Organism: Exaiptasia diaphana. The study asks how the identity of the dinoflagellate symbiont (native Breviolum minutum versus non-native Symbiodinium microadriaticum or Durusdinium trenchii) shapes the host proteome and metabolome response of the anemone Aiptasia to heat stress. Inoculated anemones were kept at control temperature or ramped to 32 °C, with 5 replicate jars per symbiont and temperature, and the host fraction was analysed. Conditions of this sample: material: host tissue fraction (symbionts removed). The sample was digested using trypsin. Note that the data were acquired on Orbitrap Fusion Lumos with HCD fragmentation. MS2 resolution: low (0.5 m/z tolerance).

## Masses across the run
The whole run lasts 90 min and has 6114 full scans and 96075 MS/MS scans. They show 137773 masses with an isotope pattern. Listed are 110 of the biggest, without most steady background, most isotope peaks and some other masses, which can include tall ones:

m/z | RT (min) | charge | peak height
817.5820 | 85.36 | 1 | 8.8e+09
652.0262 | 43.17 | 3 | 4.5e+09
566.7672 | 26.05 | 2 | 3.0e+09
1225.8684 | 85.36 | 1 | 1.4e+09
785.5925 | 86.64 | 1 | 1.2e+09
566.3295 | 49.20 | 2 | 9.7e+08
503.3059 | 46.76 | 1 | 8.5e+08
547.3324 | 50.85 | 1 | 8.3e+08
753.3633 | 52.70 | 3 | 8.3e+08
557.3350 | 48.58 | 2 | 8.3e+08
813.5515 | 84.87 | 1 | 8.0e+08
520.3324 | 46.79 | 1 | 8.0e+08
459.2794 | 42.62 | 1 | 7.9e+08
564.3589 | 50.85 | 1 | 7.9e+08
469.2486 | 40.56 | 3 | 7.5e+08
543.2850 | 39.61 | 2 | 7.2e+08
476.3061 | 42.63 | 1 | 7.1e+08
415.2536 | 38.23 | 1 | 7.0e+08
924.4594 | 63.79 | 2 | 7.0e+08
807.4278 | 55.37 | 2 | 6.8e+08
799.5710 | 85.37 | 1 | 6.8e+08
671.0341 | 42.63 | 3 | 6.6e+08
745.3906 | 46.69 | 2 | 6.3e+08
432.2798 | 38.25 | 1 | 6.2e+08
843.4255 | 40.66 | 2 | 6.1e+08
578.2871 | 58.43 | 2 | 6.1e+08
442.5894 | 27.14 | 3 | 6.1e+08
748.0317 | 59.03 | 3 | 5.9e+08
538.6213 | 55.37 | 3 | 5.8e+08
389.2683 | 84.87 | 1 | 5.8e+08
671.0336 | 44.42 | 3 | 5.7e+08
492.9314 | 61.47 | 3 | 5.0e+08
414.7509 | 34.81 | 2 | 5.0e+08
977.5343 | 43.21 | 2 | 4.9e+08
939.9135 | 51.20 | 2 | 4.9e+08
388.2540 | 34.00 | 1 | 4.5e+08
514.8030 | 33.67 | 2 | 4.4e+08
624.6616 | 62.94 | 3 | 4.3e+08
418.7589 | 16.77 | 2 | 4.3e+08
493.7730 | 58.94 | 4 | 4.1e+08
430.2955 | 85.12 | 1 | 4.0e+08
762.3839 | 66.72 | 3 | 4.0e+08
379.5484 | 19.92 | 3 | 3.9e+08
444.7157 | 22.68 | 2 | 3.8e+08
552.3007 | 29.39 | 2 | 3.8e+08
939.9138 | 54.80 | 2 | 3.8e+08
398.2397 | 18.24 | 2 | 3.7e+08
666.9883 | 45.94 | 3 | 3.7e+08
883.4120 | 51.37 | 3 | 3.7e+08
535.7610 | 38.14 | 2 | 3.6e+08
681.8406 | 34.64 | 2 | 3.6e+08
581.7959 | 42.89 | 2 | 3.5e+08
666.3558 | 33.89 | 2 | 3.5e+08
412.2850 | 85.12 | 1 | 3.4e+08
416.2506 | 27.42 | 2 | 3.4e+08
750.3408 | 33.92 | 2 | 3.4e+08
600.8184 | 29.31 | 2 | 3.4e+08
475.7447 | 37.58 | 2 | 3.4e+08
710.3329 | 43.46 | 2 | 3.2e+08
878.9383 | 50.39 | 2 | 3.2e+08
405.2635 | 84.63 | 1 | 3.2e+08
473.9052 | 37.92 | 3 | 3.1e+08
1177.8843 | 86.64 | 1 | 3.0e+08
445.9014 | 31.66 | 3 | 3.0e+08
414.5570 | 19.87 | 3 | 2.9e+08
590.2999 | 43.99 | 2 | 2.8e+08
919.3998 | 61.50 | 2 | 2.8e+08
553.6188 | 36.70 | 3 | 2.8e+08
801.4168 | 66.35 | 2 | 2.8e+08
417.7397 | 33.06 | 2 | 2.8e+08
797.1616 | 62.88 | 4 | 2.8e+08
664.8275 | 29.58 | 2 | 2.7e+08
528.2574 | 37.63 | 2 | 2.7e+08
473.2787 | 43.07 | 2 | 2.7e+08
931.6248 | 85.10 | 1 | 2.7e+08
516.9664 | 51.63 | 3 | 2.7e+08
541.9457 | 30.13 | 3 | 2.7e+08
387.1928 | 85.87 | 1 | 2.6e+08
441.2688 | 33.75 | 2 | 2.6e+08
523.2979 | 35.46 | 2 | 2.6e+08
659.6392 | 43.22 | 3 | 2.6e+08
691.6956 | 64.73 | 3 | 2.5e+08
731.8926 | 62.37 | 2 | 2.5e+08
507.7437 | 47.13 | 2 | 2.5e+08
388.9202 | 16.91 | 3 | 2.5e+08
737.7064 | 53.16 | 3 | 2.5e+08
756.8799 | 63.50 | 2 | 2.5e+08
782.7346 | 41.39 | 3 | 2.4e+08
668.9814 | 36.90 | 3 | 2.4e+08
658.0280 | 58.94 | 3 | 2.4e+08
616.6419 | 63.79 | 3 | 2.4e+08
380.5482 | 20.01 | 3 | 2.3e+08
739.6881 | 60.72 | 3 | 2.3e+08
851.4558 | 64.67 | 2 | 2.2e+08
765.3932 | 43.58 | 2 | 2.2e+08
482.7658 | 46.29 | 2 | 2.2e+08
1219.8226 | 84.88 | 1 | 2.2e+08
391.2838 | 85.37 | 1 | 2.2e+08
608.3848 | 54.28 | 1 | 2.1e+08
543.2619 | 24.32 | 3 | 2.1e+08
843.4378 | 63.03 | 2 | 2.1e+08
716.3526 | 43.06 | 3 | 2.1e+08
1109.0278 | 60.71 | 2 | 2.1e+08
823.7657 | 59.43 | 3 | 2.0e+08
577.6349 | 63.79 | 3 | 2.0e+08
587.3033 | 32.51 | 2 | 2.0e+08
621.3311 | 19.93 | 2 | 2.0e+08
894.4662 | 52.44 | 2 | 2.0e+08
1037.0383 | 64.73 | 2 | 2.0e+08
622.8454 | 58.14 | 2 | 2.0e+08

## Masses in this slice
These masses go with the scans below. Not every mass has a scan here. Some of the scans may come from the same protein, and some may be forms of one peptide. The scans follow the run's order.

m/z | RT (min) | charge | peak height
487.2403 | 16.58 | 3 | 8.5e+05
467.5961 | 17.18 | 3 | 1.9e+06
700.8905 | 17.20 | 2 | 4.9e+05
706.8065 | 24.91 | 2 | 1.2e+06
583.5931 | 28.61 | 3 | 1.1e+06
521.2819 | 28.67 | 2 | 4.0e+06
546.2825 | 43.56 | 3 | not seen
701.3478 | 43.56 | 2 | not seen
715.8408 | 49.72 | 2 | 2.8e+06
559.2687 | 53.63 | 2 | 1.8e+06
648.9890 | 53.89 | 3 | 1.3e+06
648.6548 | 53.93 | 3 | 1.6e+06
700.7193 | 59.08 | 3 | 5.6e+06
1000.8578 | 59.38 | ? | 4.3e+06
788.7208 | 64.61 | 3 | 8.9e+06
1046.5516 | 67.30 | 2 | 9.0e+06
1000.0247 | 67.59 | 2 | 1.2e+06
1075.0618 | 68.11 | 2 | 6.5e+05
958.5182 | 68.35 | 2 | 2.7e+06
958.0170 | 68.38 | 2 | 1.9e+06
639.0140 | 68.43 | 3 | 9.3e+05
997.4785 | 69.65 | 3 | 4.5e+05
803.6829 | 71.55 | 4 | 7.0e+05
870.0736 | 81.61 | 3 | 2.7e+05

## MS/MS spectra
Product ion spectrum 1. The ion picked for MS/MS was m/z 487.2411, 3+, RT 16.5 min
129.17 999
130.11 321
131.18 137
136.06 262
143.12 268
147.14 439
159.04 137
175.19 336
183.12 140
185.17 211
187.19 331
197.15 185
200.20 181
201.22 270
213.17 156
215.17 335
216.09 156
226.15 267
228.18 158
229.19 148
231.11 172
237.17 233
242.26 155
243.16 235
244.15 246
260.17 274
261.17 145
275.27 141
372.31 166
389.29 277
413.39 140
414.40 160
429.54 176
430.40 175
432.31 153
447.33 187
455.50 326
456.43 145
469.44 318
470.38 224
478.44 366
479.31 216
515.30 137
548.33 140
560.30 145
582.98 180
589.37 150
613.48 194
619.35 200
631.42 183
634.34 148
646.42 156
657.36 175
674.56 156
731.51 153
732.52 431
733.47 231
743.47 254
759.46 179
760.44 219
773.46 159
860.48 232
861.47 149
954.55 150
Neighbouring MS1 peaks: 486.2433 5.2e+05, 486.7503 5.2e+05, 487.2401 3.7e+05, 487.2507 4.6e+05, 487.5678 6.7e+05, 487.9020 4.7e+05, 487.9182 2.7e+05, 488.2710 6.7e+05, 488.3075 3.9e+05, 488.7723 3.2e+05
Peptide call: none found

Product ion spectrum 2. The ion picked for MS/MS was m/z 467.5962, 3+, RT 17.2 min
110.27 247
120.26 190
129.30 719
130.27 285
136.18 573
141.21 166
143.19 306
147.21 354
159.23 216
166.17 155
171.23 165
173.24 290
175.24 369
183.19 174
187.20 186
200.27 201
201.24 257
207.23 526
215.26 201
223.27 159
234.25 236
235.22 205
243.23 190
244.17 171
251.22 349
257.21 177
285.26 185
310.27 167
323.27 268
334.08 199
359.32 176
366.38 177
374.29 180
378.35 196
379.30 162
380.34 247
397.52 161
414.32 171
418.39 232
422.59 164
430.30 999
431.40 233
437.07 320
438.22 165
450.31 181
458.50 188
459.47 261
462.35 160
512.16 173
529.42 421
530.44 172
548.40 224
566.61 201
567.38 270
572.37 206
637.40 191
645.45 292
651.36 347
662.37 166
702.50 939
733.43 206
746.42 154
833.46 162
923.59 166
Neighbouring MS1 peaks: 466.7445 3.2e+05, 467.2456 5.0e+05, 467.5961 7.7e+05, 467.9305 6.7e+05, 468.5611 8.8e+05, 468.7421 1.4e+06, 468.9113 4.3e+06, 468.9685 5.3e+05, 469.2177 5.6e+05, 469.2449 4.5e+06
Peptide call: LHQVEAGHVAALR, firm
Protein: Short-chain collagen C4-like (A0A913YUY1)
Annotation: y1 at 175.24, y3 at 359.32, y4 at 430.30, y5 at 529.42, y6++ at 334.08, y9 at 923.59, y9++ at 462.35, y10++ at 512.16, b2 at 251.22, b8++ at 437.07, a2 or y6+++ at 223.27, imm(H) at 110.27, y4 isotope at 431.40, y5 isotope at 530.44

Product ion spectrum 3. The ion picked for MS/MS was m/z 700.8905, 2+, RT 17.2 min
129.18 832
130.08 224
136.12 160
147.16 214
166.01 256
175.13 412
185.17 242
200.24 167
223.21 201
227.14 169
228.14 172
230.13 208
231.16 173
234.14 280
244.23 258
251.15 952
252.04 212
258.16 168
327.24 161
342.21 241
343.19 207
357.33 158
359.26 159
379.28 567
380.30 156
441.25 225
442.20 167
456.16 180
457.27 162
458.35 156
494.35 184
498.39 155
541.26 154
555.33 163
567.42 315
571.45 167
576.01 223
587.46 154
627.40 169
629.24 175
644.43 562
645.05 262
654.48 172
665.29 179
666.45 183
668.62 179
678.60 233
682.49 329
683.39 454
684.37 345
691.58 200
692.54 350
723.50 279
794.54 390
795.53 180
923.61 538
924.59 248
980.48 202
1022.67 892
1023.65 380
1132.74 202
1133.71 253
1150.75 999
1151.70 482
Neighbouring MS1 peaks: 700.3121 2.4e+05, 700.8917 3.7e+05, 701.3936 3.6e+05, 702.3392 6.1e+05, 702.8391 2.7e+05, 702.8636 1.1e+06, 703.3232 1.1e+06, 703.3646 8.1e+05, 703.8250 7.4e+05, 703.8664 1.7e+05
Same neutral mass as scan 2, at another charge and at about the same time. Shared peaks include that scan's b2, y1, y3 and y9.
Peptide call: LHQVEAGHVAALR, firm
Protein: Short-chain collagen C4-like (A0A913YUY1)
Annotation: y1 at 175.13, y3 at 359.26, y6 at 666.45, y7 at 723.50, y8 at 794.54, y9 at 923.61, y10 at 1022.67, y11 at 1150.75, y11++ at 576.01, y12++ at 644.43, b2 at 251.15, b3 at 379.28, y11-H2O at 1132.74, y11-NH3 at 1133.71, a2 at 223.21, b3 isotope at 380.30, y8 isotope at 795.53, y9 isotope at 924.59, y10 isotope at 1023.65, y11 isotope at 1151.70

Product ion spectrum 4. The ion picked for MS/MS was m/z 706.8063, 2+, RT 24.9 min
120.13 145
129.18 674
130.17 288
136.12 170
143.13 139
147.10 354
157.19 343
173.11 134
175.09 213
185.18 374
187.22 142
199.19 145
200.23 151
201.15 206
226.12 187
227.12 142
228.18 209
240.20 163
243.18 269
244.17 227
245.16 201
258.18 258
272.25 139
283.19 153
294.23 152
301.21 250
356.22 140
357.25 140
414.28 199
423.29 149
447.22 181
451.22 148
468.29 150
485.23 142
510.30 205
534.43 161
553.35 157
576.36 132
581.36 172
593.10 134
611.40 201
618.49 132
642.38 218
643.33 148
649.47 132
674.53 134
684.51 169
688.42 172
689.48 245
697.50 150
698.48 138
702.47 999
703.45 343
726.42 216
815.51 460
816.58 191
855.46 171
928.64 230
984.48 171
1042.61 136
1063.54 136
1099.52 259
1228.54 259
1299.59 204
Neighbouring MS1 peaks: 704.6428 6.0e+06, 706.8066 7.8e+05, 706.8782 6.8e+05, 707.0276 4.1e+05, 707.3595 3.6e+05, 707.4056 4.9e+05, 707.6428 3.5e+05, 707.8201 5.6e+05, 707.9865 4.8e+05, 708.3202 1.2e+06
Peptide call: IAEDEEDTSFEK, firm
Protein: non-specific serine/threonine protein kinase (A0A913XLC6)
Annotation: y1 at 147.10, y3 at 423.29, y4 at 510.30, y5 at 611.40, y6 at 726.42, y7 at 855.46, y8 at 984.48, y9 at 1099.52, y10 at 1228.54, y11 at 1299.59, b2 at 185.18, y1-H2O at 129.18, y2-H2O at 258.18, a2 at 157.19, imm(F) at 120.13

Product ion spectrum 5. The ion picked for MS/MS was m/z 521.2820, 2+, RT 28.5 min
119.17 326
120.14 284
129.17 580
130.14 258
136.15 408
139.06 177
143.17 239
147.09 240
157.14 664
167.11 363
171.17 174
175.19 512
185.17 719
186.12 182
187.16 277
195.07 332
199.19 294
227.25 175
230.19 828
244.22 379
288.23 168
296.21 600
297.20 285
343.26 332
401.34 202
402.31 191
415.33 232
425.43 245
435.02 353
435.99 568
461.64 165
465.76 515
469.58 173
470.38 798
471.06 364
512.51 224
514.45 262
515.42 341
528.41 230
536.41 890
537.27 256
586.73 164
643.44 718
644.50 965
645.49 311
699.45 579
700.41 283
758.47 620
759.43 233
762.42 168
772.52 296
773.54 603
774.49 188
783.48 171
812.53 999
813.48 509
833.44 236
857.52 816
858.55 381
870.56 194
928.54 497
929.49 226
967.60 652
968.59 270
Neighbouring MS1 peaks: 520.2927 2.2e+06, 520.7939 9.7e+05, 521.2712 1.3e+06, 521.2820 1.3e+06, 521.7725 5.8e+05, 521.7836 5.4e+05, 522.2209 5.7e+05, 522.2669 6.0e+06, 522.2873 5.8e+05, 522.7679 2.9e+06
Peptide call: IAVDDLGNPK, firm
Protein: Polyadenylate-binding protein (A0A913XXZ3)
Annotation: y1 at 147.09, y2 at 244.22, y4 at 415.33, y5 at 528.41, y6 at 643.44, y7 at 758.47, y8 at 857.52, y9 at 928.54, b2 at 185.17, b5 at 514.45, y1-H2O at 129.17, y2-NH3 at 227.25, a2 at 157.14, precursor-H2O++ at 512.51, y7 isotope at 759.43, y8 isotope at 858.55, y9 isotope at 929.49

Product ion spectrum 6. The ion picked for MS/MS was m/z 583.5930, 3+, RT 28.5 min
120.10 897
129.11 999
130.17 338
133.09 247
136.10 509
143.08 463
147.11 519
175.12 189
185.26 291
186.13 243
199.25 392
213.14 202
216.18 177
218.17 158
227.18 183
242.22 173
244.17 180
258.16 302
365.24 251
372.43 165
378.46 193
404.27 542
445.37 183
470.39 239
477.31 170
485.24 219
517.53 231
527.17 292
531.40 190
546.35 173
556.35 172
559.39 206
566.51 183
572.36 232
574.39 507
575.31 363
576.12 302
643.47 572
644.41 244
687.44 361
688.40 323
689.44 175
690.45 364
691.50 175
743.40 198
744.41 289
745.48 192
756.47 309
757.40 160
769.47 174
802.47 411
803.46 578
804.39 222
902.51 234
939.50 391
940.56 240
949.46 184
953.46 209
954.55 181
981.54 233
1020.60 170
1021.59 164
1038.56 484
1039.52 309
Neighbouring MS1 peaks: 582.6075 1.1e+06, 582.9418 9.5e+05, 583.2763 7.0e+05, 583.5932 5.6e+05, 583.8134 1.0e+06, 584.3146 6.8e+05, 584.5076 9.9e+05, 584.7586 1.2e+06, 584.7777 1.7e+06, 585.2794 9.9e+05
Peptide call: HSSDFIC(cam)VDENAQAR, firm
Protein: a variant or close relative of Short-chain collagen C4-like (A0A913YUY1)
Annotation: y1 at 175.12, y4 at 445.37, y5 at 559.39, y7 at 803.46, y8 at 902.51, b5 at 574.39, b6 at 687.44, b9++ at 531.40, b5-H2O at 556.35, b13-H2O++ at 743.40, a5 at 546.35, imm(F) at 120.10, y7 isotope at 804.39

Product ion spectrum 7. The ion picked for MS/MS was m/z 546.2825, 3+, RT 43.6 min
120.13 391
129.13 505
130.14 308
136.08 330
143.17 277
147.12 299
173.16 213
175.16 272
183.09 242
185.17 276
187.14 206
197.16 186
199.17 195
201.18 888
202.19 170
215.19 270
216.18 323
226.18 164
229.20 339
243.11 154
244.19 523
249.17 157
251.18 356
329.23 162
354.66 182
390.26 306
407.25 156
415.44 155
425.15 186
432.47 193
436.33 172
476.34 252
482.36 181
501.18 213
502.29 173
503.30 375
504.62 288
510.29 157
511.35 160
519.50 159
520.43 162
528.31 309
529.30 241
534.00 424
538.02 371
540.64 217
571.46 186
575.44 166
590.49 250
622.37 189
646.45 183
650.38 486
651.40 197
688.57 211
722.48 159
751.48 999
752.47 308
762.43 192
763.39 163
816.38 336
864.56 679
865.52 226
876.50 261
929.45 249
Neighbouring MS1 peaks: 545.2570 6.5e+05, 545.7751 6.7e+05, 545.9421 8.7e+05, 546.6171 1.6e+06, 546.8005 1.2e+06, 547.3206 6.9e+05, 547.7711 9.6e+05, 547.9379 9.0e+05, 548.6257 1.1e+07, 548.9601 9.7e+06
Peptide call: DYDHDVALHILTPK, firm
Protein: Uncharacterized protein (A0A913XAC3)
Annotation: y1 at 147.12, y2 at 244.19, y3++ at 173.16, y5 at 571.46, y11++ at 622.37, y11+++ at 415.44, b7 at 816.38, b8 at 929.45, b9++ at 534.00, b10++ at 590.49, y1-H2O at 129.13, y2-H2O at 226.18, b12-H2O++ at 688.57, a2 at 251.18, precursor-H2O+++ at 540.64, imm(Y) at 136.08

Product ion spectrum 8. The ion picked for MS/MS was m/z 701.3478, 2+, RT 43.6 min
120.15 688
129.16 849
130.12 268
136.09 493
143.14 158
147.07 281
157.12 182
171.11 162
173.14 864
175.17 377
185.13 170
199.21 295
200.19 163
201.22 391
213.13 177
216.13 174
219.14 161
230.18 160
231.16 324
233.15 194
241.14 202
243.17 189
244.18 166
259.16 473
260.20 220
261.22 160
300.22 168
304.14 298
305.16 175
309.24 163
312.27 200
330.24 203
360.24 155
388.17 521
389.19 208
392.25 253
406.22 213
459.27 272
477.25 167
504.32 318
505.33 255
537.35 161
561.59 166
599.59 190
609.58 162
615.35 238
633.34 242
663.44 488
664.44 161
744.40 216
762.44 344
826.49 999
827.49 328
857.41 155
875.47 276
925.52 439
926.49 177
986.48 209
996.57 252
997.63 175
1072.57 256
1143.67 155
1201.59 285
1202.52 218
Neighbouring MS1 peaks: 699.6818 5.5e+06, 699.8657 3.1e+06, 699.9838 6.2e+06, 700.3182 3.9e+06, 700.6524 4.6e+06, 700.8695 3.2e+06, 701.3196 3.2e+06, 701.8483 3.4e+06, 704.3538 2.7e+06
Peptide call: EEFAVYGTISSAK, firm
Protein: Polyadenylate-binding protein (A0A913XXZ3)
Annotation: y1 at 147.07, y4 at 392.25, y5 at 505.33, y7 at 663.44, y8 at 826.49, y9 at 925.52, y10 at 996.57, y11 at 1143.67, b2 at 259.16, b3 at 406.22, b4 at 477.25, y1-H2O at 129.16, b2-H2O at 241.14, b3-H2O at 388.17, b4-H2O at 459.27, a2 at 231.16, imm(F) at 120.15, imm(Y) at 136.09, y7 isotope at 664.44, y8 isotope at 827.49, y9 isotope at 926.49, y10 isotope at 997.63

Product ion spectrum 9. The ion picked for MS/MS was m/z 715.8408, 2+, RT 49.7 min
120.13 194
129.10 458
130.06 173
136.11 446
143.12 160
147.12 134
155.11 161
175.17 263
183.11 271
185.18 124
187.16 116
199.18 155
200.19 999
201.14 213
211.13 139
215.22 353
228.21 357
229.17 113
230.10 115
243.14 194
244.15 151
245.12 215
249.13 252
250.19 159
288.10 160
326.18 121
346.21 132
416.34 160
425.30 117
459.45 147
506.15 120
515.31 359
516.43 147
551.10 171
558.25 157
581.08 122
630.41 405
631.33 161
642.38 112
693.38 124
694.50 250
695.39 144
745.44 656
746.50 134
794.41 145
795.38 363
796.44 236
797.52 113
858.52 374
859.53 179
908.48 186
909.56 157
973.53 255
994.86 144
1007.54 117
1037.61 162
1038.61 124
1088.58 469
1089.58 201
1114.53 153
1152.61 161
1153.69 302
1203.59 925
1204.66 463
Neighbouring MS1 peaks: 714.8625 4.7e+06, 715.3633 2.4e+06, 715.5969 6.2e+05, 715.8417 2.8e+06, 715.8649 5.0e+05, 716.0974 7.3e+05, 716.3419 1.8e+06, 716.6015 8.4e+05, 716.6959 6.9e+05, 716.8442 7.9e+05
Peptide call: NLDDDIDDVQLR, firm
Protein: Polyadenylate-binding protein (A0A913XXZ3)
Annotation: y1 at 175.17, y3 at 416.34, y4 at 515.31, y5 at 630.41, y6 at 745.44, y7 at 858.52, y8 at 973.53, y9 at 1088.58, y10 at 1203.59, b2 at 228.21, b2-NH3 at 211.13, b3-NH3 at 326.18, a2 at 200.19, y4 isotope at 516.43, y5 isotope at 631.33, y6 isotope at 746.50, y7 isotope at 859.53, y9 isotope at 1089.58, y10 isotope at 1204.66

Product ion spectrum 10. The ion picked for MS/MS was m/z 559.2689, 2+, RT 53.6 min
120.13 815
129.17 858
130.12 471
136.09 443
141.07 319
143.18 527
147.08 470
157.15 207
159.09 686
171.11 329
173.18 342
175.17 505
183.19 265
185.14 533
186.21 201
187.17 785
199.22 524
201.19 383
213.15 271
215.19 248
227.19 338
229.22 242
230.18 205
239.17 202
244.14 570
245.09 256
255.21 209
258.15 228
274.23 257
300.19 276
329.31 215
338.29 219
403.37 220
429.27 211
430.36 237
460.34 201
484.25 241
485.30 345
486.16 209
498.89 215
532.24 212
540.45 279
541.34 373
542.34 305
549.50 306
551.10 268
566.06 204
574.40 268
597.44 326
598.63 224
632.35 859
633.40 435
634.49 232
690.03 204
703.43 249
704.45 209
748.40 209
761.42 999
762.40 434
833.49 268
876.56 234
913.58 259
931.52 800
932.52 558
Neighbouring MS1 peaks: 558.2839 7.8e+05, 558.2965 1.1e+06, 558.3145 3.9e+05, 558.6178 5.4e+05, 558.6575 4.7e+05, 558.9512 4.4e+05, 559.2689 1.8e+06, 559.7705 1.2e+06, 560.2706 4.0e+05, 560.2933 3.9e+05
Peptide call: GEGLEFFYR, firm
Protein: Uncharacterized protein (A0A913XAC3)
Annotation: y1 at 175.17, y2 at 338.29, y3 at 485.30, y4 at 632.35, y5 at 761.42, y7 at 931.52, b2 at 187.17, b3 at 244.14, y1-H2O at 157.15, a2 at 159.09, imm(F) at 120.13, imm(Y) at 136.09, y5 isotope at 762.40, y7 isotope at 932.52

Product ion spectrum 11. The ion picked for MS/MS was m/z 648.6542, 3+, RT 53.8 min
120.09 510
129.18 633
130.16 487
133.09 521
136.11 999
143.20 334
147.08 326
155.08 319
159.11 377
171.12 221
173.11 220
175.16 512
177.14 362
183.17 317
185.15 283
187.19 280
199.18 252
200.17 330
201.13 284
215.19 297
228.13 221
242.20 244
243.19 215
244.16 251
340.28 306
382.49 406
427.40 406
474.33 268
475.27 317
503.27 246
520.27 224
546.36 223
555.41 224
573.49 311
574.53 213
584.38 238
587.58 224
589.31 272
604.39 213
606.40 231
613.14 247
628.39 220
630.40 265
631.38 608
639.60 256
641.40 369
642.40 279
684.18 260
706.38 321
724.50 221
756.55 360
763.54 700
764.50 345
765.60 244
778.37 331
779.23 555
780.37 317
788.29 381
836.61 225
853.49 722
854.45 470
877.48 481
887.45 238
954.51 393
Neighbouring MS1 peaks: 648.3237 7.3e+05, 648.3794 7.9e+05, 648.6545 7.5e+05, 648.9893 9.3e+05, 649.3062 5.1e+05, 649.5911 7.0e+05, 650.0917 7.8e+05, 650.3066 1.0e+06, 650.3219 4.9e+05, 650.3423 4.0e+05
Peptide call: NGSKDFEVITPDGFYVR, firm
Protein: Uncharacterized protein (A0A913XT98)
Annotation: y1 at 175.16, y4 at 584.38, y5 at 641.40, y6 at 756.55, y7 at 853.49, y7++ at 427.40, y8 at 954.51, b7 at 778.37, b8 at 877.48, b10++ at 546.36, b3-NH3 at 242.20, b6-H2O at 631.38, a5 at 474.33, imm(F) at 120.09, imm(Y) at 136.11, y7 isotope at 854.45

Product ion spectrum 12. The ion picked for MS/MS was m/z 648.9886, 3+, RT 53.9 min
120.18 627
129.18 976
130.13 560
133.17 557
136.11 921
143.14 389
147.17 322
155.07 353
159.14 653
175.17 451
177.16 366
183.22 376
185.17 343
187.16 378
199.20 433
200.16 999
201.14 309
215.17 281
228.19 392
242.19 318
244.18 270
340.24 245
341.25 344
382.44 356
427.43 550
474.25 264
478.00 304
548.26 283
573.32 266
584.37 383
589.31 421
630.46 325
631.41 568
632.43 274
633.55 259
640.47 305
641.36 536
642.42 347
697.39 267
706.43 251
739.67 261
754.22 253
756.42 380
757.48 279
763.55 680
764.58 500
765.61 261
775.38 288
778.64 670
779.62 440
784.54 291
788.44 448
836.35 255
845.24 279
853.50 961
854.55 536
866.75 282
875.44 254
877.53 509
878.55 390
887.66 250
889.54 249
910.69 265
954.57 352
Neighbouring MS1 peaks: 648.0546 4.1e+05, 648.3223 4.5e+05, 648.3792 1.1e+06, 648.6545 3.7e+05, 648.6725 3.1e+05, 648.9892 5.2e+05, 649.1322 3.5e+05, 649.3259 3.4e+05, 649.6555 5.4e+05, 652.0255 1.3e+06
Peptide call: NGSKDFEVITPDGFYVR isolated at M+1, firm
Protein: Uncharacterized protein (A0A913XT98)
Annotation: y1 at 175.17, y4 at 584.37, y5 at 641.36, y6 at 756.42, y7 at 853.50, y8 at 954.57, y8++ at 478.00, b8 at 877.53, b14++ at 754.22, a5 at 474.25, b15++ or y7-NH3 at 836.35, imm(F) at 120.18, imm(Y) at 136.11, y7 isotope at 854.55

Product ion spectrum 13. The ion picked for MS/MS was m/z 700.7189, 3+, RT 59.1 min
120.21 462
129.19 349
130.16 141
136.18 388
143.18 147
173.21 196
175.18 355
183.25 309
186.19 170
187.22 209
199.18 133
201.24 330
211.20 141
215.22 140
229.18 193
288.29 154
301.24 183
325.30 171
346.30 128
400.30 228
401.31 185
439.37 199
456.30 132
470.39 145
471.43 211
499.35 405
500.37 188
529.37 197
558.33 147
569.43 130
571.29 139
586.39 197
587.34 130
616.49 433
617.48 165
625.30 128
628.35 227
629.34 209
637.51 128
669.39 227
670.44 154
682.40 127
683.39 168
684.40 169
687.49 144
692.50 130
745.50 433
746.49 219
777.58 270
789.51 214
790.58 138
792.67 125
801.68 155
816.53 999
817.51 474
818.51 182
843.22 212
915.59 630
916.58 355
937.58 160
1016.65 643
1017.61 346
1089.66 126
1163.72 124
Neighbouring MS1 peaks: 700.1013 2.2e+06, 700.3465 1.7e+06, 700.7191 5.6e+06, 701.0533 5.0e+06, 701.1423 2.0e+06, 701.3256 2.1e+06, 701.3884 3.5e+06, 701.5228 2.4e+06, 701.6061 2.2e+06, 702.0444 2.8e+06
Peptide call: GKDVVPLNNFTVAESQILR, firm
Protein: non-specific serine/threonine protein kinase (A0A913XLC6)
Annotation: y1 at 175.18, y2 at 288.29, y3 at 401.31, y4 at 529.37, y5 at 616.49, y6 at 745.50, y7 at 816.53, y8 at 915.59, y9 at 1016.65, y10 at 1163.72, y14++ at 801.68, b2 at 186.19, b3 at 301.24, b4 at 400.30, b5 at 499.35, b9 at 937.58, y14-H2O++ at 792.67, b7-NH3 at 692.50, b13-H2O++ at 669.39, b15-H2O++ at 777.58, imm(F) at 120.21, y5 isotope at 617.48, y6 isotope at 746.49, y7 isotope at 817.51, y8 isotope at 916.58, y9 isotope at 1017.61

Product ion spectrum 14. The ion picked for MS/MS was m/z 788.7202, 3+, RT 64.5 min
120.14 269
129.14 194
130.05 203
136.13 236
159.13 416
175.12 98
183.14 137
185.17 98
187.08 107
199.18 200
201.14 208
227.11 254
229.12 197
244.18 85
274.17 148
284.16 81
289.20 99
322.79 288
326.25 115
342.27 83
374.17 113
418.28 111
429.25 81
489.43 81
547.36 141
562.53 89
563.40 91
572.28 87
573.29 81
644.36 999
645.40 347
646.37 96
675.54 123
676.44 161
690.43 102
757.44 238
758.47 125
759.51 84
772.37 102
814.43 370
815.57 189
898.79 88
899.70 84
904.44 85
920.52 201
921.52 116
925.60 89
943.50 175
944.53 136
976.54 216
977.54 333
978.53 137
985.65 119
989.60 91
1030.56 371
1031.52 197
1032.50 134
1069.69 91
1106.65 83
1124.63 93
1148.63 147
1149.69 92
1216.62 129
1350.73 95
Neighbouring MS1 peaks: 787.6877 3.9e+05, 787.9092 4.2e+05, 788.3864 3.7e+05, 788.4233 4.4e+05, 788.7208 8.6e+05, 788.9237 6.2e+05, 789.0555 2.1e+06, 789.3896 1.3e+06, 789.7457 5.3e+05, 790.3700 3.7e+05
Peptide call: IDPLDKGFVYWSEGLPEEGGR, firm
Protein: Uncharacterized protein (A0A913XT98)
Annotation: y1 at 175.12, y3 at 289.20, y4 at 418.28, y5 at 547.36, y5++ at 274.17, y6 at 644.36, y6++ at 322.79, y7 at 757.44, y8 at 814.43, y9 at 943.50, y10 at 1030.56, y11 at 1216.62, y12++ at 690.43, b2 at 229.12, b3 at 326.25, b9 at 985.65, b10 at 1148.63, a2 at 201.14, imm(F) at 120.14, imm(Y) at 136.13, imm(W) at 159.13, y6 isotope at 645.40, y7 isotope at 758.47, y8 isotope at 815.57, y10 isotope at 1031.52, b10 isotope at 1149.69

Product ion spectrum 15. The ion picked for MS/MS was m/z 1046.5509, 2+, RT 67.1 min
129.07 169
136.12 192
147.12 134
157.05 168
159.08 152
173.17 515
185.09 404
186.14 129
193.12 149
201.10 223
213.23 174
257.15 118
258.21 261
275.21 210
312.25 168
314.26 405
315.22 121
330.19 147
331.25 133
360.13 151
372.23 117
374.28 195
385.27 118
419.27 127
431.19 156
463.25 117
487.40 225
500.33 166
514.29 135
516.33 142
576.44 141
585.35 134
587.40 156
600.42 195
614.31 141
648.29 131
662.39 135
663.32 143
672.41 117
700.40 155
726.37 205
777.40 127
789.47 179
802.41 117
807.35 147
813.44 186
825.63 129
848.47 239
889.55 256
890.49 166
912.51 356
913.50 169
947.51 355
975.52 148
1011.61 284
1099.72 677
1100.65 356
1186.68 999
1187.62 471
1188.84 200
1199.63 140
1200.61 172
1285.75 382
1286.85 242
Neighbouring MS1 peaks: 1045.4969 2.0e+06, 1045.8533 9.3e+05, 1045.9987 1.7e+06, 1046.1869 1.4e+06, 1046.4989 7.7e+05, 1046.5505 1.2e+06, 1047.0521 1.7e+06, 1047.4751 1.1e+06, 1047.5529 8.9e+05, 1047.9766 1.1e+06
Peptide call: LAEYGSWVSPISSDLLVQK, firm
Protein: Uncharacterized protein (A0A913XT98)
Annotation: y1 at 147.12, y2 at 275.21, y3 at 374.28, y4 at 487.40, y5 at 600.42, y7 at 802.41, y8 at 889.55, y10 at 1099.72, y11 at 1186.68, y12 at 1285.75, b2 at 185.09, b3 at 314.26, b7 at 807.35, y2-H2O at 257.15, y2-NH3 at 258.21, b5-H2O at 516.33, b7-H2O at 789.47, b9-H2O at 975.52, imm(Y) at 136.12, imm(W) at 159.08, y8 isotope at 890.49, y10 isotope at 1100.65, y11 isotope at 1187.62, y12 isotope at 1286.85

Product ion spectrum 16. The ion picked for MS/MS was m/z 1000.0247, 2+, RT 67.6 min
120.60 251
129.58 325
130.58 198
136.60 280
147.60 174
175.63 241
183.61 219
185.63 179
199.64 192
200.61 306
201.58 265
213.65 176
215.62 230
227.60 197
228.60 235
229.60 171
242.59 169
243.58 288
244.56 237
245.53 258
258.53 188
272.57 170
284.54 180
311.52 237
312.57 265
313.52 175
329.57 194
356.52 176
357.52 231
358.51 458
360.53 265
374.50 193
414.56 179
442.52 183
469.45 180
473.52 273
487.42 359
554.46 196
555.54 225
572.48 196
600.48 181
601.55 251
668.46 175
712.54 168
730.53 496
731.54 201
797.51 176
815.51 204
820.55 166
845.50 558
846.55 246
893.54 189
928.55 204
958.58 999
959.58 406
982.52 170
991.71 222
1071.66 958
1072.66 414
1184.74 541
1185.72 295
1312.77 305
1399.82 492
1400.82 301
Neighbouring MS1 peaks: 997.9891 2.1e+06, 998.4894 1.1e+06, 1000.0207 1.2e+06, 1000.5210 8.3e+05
Peptide call: LEDELSQLILDEQINAR, firm
Protein: PCI domain-containing protein (A0A913X7Q6)
Annotation: y3 at 360.53, y4 at 473.52, y5 at 601.55, y6 at 730.53, y7 at 845.50, y8 at 958.58, y9 at 1071.66, y10 at 1184.74, y11 at 1312.77, y12 at 1399.82, b3 at 358.51, b4 at 487.42, b5 at 600.48, b7 at 815.51, b8 at 928.55, y6-H2O at 712.54, b4-H2O at 469.45, b7-H2O at 797.51, a5 at 572.48, y6 isotope at 731.54, y7 isotope at 846.55, y8 isotope at 959.58, y9 isotope at 1072.66, y10 isotope at 1185.72, y12 isotope at 1400.82

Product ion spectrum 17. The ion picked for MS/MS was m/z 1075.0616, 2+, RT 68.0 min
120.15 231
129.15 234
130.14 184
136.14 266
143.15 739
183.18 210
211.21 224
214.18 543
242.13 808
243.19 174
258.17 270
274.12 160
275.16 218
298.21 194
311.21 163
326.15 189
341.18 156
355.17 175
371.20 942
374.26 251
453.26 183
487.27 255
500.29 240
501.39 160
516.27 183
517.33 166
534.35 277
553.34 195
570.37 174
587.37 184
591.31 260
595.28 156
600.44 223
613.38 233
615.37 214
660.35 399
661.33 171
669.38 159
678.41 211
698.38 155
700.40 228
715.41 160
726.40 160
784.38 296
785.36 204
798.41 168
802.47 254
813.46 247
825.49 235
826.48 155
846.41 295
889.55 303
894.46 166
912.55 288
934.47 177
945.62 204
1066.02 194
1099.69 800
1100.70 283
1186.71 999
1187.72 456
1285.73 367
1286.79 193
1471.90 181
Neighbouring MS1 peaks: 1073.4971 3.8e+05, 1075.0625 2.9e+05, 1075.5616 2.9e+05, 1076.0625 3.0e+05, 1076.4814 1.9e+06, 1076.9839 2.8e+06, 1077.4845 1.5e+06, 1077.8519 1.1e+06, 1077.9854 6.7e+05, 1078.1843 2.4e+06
Against scan 15, this peptide measures about 57.02 Da heavier. Recurring here: scan 15's y3, y4, y5, y7, y8, y10, y11 and y12. Moved by the same mass: that scan's b2 to 242.13, b3 to 371.20.
Peptide call: (cam)-LAEYGSWVSPISSDLLVQK, fair
Protein: Uncharacterized protein (A0A913XT98), if the peptide is right
Annotation: y2 at 275.16, y3 at 374.26, y4 at 487.27, y5 at 600.44, y6 at 715.41, y7 at 802.47, y8 at 889.55, y10 at 1099.69, y11 at 1186.71, y12 at 1285.73, y13 at 1471.90, b2 at 242.13, b3 at 371.20, b4 at 534.35, b5 at 591.31, b6 at 678.41, y1-H2O at 129.15, y2-NH3 at 258.17, y6-NH3 at 698.38, b4-H2O at 516.27, b6-H2O at 660.35, b7-H2O at 846.41, a1 at 143.15, a2 at 214.18, precursor-H2O++ at 1066.02, imm(Y) at 136.14, b6-H2O isotope at 661.33, y10 isotope at 1100.70, y11 isotope at 1187.72, y12 isotope at 1286.79

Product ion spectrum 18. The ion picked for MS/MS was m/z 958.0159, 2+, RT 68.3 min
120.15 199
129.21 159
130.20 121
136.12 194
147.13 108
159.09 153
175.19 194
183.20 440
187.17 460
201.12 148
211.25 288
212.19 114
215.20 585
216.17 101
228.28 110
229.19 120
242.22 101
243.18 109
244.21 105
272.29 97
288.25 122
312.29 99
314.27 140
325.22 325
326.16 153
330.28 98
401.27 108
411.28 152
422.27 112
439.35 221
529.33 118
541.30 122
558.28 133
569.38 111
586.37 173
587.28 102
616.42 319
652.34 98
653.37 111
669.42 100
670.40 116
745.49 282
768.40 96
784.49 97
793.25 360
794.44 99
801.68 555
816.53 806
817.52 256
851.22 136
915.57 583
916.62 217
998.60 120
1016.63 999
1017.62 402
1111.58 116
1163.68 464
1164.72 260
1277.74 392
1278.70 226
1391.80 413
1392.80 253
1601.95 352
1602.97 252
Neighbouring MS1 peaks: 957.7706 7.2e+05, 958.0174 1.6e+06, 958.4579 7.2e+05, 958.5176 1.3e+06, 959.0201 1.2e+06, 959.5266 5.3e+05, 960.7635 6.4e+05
Relative to scan 13, the neutral mass is about 185.12 Da lighter. Recurring here: that scan's y4, y5, y6, y7, y8, y9, y10 and y14++. Shifted by that mass: that scan's b4 to 215.20 (b2 here), b5 to 314.27 (b3 here).
Peptide call: DVVPLNNFTVAESQILR, firm
Protein: non-specific serine/threonine protein kinase (A0A913XLC6)
Annotation: y1 at 175.19, y2 at 288.25, y3 at 401.27, y4 at 529.33, y5 at 616.42, y6 at 745.49, y7 at 816.53, y8 at 915.57, y9 at 1016.63, y10 at 1163.68, y11 at 1277.74, y12 at 1391.80, y14 at 1601.95, y14++ at 801.68, y15++ at 851.22, b2 at 215.20, b3 at 314.27, b4 at 411.28, y9-H2O at 998.60, a2 at 187.17, imm(F) at 120.15, y7 isotope at 817.52, y8 isotope at 916.62, y9 isotope at 1017.62, y10 isotope at 1164.72, y11 isotope at 1278.70, y12 isotope at 1392.80, y14 isotope at 1602.97

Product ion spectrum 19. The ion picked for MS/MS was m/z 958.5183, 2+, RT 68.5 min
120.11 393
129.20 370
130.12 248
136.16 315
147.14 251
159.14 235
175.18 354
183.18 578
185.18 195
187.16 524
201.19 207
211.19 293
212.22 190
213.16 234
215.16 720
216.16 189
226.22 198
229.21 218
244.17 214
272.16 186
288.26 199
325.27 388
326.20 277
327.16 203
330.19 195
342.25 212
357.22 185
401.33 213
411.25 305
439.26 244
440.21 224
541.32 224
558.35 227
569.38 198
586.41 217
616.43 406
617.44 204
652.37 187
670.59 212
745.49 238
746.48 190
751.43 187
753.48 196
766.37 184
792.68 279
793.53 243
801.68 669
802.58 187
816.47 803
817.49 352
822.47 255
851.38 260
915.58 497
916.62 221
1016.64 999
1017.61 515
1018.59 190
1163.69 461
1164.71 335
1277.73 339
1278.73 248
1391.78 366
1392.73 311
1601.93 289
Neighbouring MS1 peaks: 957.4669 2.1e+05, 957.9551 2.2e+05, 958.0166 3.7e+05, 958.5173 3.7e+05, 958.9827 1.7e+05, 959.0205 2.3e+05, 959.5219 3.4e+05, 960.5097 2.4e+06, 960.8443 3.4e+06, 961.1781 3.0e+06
Peptide call: DVVPLNNFTVAESQILR isolated at M+1, firm
Protein: non-specific serine/threonine protein kinase (A0A913XLC6)
Annotation: y1 at 175.18, y2 at 288.26, y3 at 401.33, y5 at 616.43, y6 at 745.49, y7 at 816.47, y8 at 915.58, y9 at 1016.64, y10 at 1163.69, y11 at 1277.73, y12 at 1391.78, y14 at 1601.93, y14++ at 801.68, b2 at 215.16, b4 at 411.25, y14-H2O++ at 792.68, a2 at 187.16, imm(F) at 120.11, y5 isotope at 617.44, y7 isotope at 817.49, y8 isotope at 916.62, y9 isotope at 1017.61, y10 isotope at 1164.71, y11 isotope at 1278.73, y12 isotope at 1392.73

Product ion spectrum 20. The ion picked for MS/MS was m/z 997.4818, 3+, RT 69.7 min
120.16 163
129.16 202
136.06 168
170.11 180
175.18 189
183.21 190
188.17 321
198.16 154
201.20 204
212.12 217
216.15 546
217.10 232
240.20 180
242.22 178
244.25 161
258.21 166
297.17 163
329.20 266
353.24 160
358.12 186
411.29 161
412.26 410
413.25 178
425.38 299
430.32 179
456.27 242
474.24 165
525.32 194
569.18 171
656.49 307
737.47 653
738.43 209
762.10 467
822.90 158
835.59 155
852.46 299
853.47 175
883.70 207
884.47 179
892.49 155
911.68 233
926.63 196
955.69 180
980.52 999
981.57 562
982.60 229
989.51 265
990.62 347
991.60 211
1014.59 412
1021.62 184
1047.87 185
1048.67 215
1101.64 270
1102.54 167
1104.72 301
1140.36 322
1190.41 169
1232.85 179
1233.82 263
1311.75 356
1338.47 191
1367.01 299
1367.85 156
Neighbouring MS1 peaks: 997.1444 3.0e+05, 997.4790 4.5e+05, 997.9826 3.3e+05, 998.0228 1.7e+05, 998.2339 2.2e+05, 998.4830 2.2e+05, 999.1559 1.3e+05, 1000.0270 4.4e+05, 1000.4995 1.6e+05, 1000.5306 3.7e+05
Peptide call: no peptide assigned

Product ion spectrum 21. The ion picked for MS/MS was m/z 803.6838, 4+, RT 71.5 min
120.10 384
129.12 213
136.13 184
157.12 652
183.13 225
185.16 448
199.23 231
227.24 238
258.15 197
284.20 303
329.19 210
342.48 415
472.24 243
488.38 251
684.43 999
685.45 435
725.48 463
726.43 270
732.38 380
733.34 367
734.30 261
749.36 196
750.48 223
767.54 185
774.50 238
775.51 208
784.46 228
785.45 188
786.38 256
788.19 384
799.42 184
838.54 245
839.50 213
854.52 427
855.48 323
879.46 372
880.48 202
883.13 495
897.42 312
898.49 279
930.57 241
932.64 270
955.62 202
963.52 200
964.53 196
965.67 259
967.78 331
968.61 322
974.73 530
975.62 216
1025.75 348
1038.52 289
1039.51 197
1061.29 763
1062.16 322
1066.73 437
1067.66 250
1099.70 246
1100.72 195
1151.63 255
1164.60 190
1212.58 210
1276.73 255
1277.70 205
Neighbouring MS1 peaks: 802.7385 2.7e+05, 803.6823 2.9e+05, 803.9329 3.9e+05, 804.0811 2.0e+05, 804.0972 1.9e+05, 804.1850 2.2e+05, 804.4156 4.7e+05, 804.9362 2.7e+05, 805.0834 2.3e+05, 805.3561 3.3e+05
Peptide call: EHEIDC(cam)IPAVLALKQDDIALLGLPVGQQR, good
Protein: Uncharacterized protein (A0A913YCI8)
Annotation: y4 at 488.38, y6 at 684.43, y8 at 854.52, y9 at 967.78, y11 at 1151.63, y17++ at 932.64, b6 at 784.46, b7 at 897.42, b10 at 1164.60, b17++ at 974.73, b19++ at 1066.73, b20+++ at 749.36, y1-H2O at 157.12, b7-H2O at 879.46, b17-H2O++ at 965.67, precursor-H2O++++ at 799.42, y6 isotope at 685.45, b7-H2O isotope at 880.48

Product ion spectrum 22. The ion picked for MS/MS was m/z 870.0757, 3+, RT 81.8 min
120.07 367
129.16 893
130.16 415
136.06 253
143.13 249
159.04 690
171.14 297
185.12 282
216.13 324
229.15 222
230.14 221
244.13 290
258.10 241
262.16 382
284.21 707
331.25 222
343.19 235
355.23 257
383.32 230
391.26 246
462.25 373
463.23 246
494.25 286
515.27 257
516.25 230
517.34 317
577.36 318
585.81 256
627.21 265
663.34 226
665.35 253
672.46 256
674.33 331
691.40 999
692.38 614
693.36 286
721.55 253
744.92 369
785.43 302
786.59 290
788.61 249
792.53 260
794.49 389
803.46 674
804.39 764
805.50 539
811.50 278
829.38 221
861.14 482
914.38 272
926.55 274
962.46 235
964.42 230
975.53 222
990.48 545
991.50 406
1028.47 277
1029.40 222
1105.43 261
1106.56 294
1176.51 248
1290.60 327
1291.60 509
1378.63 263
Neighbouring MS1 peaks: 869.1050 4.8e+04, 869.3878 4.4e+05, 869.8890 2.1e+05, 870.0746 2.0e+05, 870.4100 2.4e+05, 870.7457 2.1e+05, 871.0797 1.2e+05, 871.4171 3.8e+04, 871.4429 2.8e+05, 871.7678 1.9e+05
Peptide call: GLLVYSNEVIDDANDWLNDAESR, firm
Protein: Dystrophin (A0A913XZ91)
Annotation: y2 at 262.16, y3 at 391.26, y4 at 462.25, y5 at 577.36, y6 at 691.40, y7 at 804.39, y8 at 990.48, y9 at 1105.43, y11 at 1290.60, b2 at 171.14, b3 at 284.21, b4 at 383.32, b9 at 975.53, y2-H2O at 244.13, y6-NH3 at 674.33, a2 at 143.13, imm(Y) at 136.06, imm(W) at 159.04, y8 isotope at 991.50

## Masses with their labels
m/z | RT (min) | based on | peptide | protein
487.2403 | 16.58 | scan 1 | no label | -
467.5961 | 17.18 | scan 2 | LHQVEAGHVAALR | Short-chain collagen C4-like (A0A913YUY1)
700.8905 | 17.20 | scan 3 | LHQVEAGHVAALR | Short-chain collagen C4-like (A0A913YUY1)
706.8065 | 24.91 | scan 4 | IAEDEEDTSFEK | non-specific serine/threonine protein kinase (A0A913XLC6)
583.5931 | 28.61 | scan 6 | HSSDFIC(cam)VDENAQAR | a variant or close relative of Short-chain collagen C4-like (A0A913YUY1)
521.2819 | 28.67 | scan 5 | IAVDDLGNPK | Polyadenylate-binding protein (A0A913XXZ3)
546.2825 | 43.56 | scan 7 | DYDHDVALHILTPK | Uncharacterized protein (A0A913XAC3)
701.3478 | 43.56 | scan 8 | EEFAVYGTISSAK | Polyadenylate-binding protein (A0A913XXZ3)
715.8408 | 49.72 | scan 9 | NLDDDIDDVQLR | Polyadenylate-binding protein (A0A913XXZ3)
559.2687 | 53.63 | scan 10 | GEGLEFFYR | Uncharacterized protein (A0A913XAC3)
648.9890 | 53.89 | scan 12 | NGSKDFEVITPDGFYVR isolated at M+1 | Uncharacterized protein (A0A913XT98)
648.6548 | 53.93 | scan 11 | NGSKDFEVITPDGFYVR | Uncharacterized protein (A0A913XT98)
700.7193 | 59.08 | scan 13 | GKDVVPLNNFTVAESQILR | non-specific serine/threonine protein kinase (A0A913XLC6)
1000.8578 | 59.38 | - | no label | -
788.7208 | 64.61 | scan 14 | IDPLDKGFVYWSEGLPEEGGR | Uncharacterized protein (A0A913XT98)
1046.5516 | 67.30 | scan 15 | LAEYGSWVSPISSDLLVQK | Uncharacterized protein (A0A913XT98)
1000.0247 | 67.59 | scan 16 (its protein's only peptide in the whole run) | LEDELSQLILDEQINAR | PCI domain-containing protein (A0A913X7Q6) (rests on one peptide)
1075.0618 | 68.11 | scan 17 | (cam)-LAEYGSWVSPISSDLLVQK (uncertain) | Uncharacterized protein (A0A913XT98), if the peptide is right
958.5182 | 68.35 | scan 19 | DVVPLNNFTVAESQILR isolated at M+1 | non-specific serine/threonine protein kinase (A0A913XLC6)
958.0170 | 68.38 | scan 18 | DVVPLNNFTVAESQILR | non-specific serine/threonine protein kinase (A0A913XLC6)
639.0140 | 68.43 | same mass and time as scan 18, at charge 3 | DVVPLNNFTVAESQILR | non-specific serine/threonine protein kinase (A0A913XLC6)
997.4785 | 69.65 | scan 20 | no label | -
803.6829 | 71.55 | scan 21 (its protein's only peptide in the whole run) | EHEIDC(cam)IPAVLALKQDDIALLGLPVGQQR | Uncharacterized protein (A0A913YCI8) (rests on one peptide)
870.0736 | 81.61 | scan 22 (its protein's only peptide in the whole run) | GLLVYSNEVIDDANDWLNDAESR | Dystrophin (A0A913XZ91) (rests on one peptide)

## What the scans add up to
- Scans 2, 3 and 6: 2 peptides of Short-chain collagen C4-like (A0A913YUY1) or of its close relatives.
- Scans 4, 13, 18 and 19: 3 peptides of non-specific serine/threonine protein kinase (A0A913XLC6). These scans cover residues 51-69 and 446-457 of its 468 residues.
- Scans 5, 8 and 9: 3 peptides of Polyadenylate-binding protein (A0A913XXZ3). These scans cover residues 132-141 and 304-328 of its 630 residues.
- Scans 7 and 10: 2 peptides of Uncharacterized protein (A0A913XAC3). These scans cover residues 131-153 of its 153 residues.
- Scans 11, 12, 14 and 15: 3 peptides of Uncharacterized protein (A0A913XT98). These scans cover residues 5-23, 32-52 and 60-76 of its 108 residues. Scan 17 may belong here too.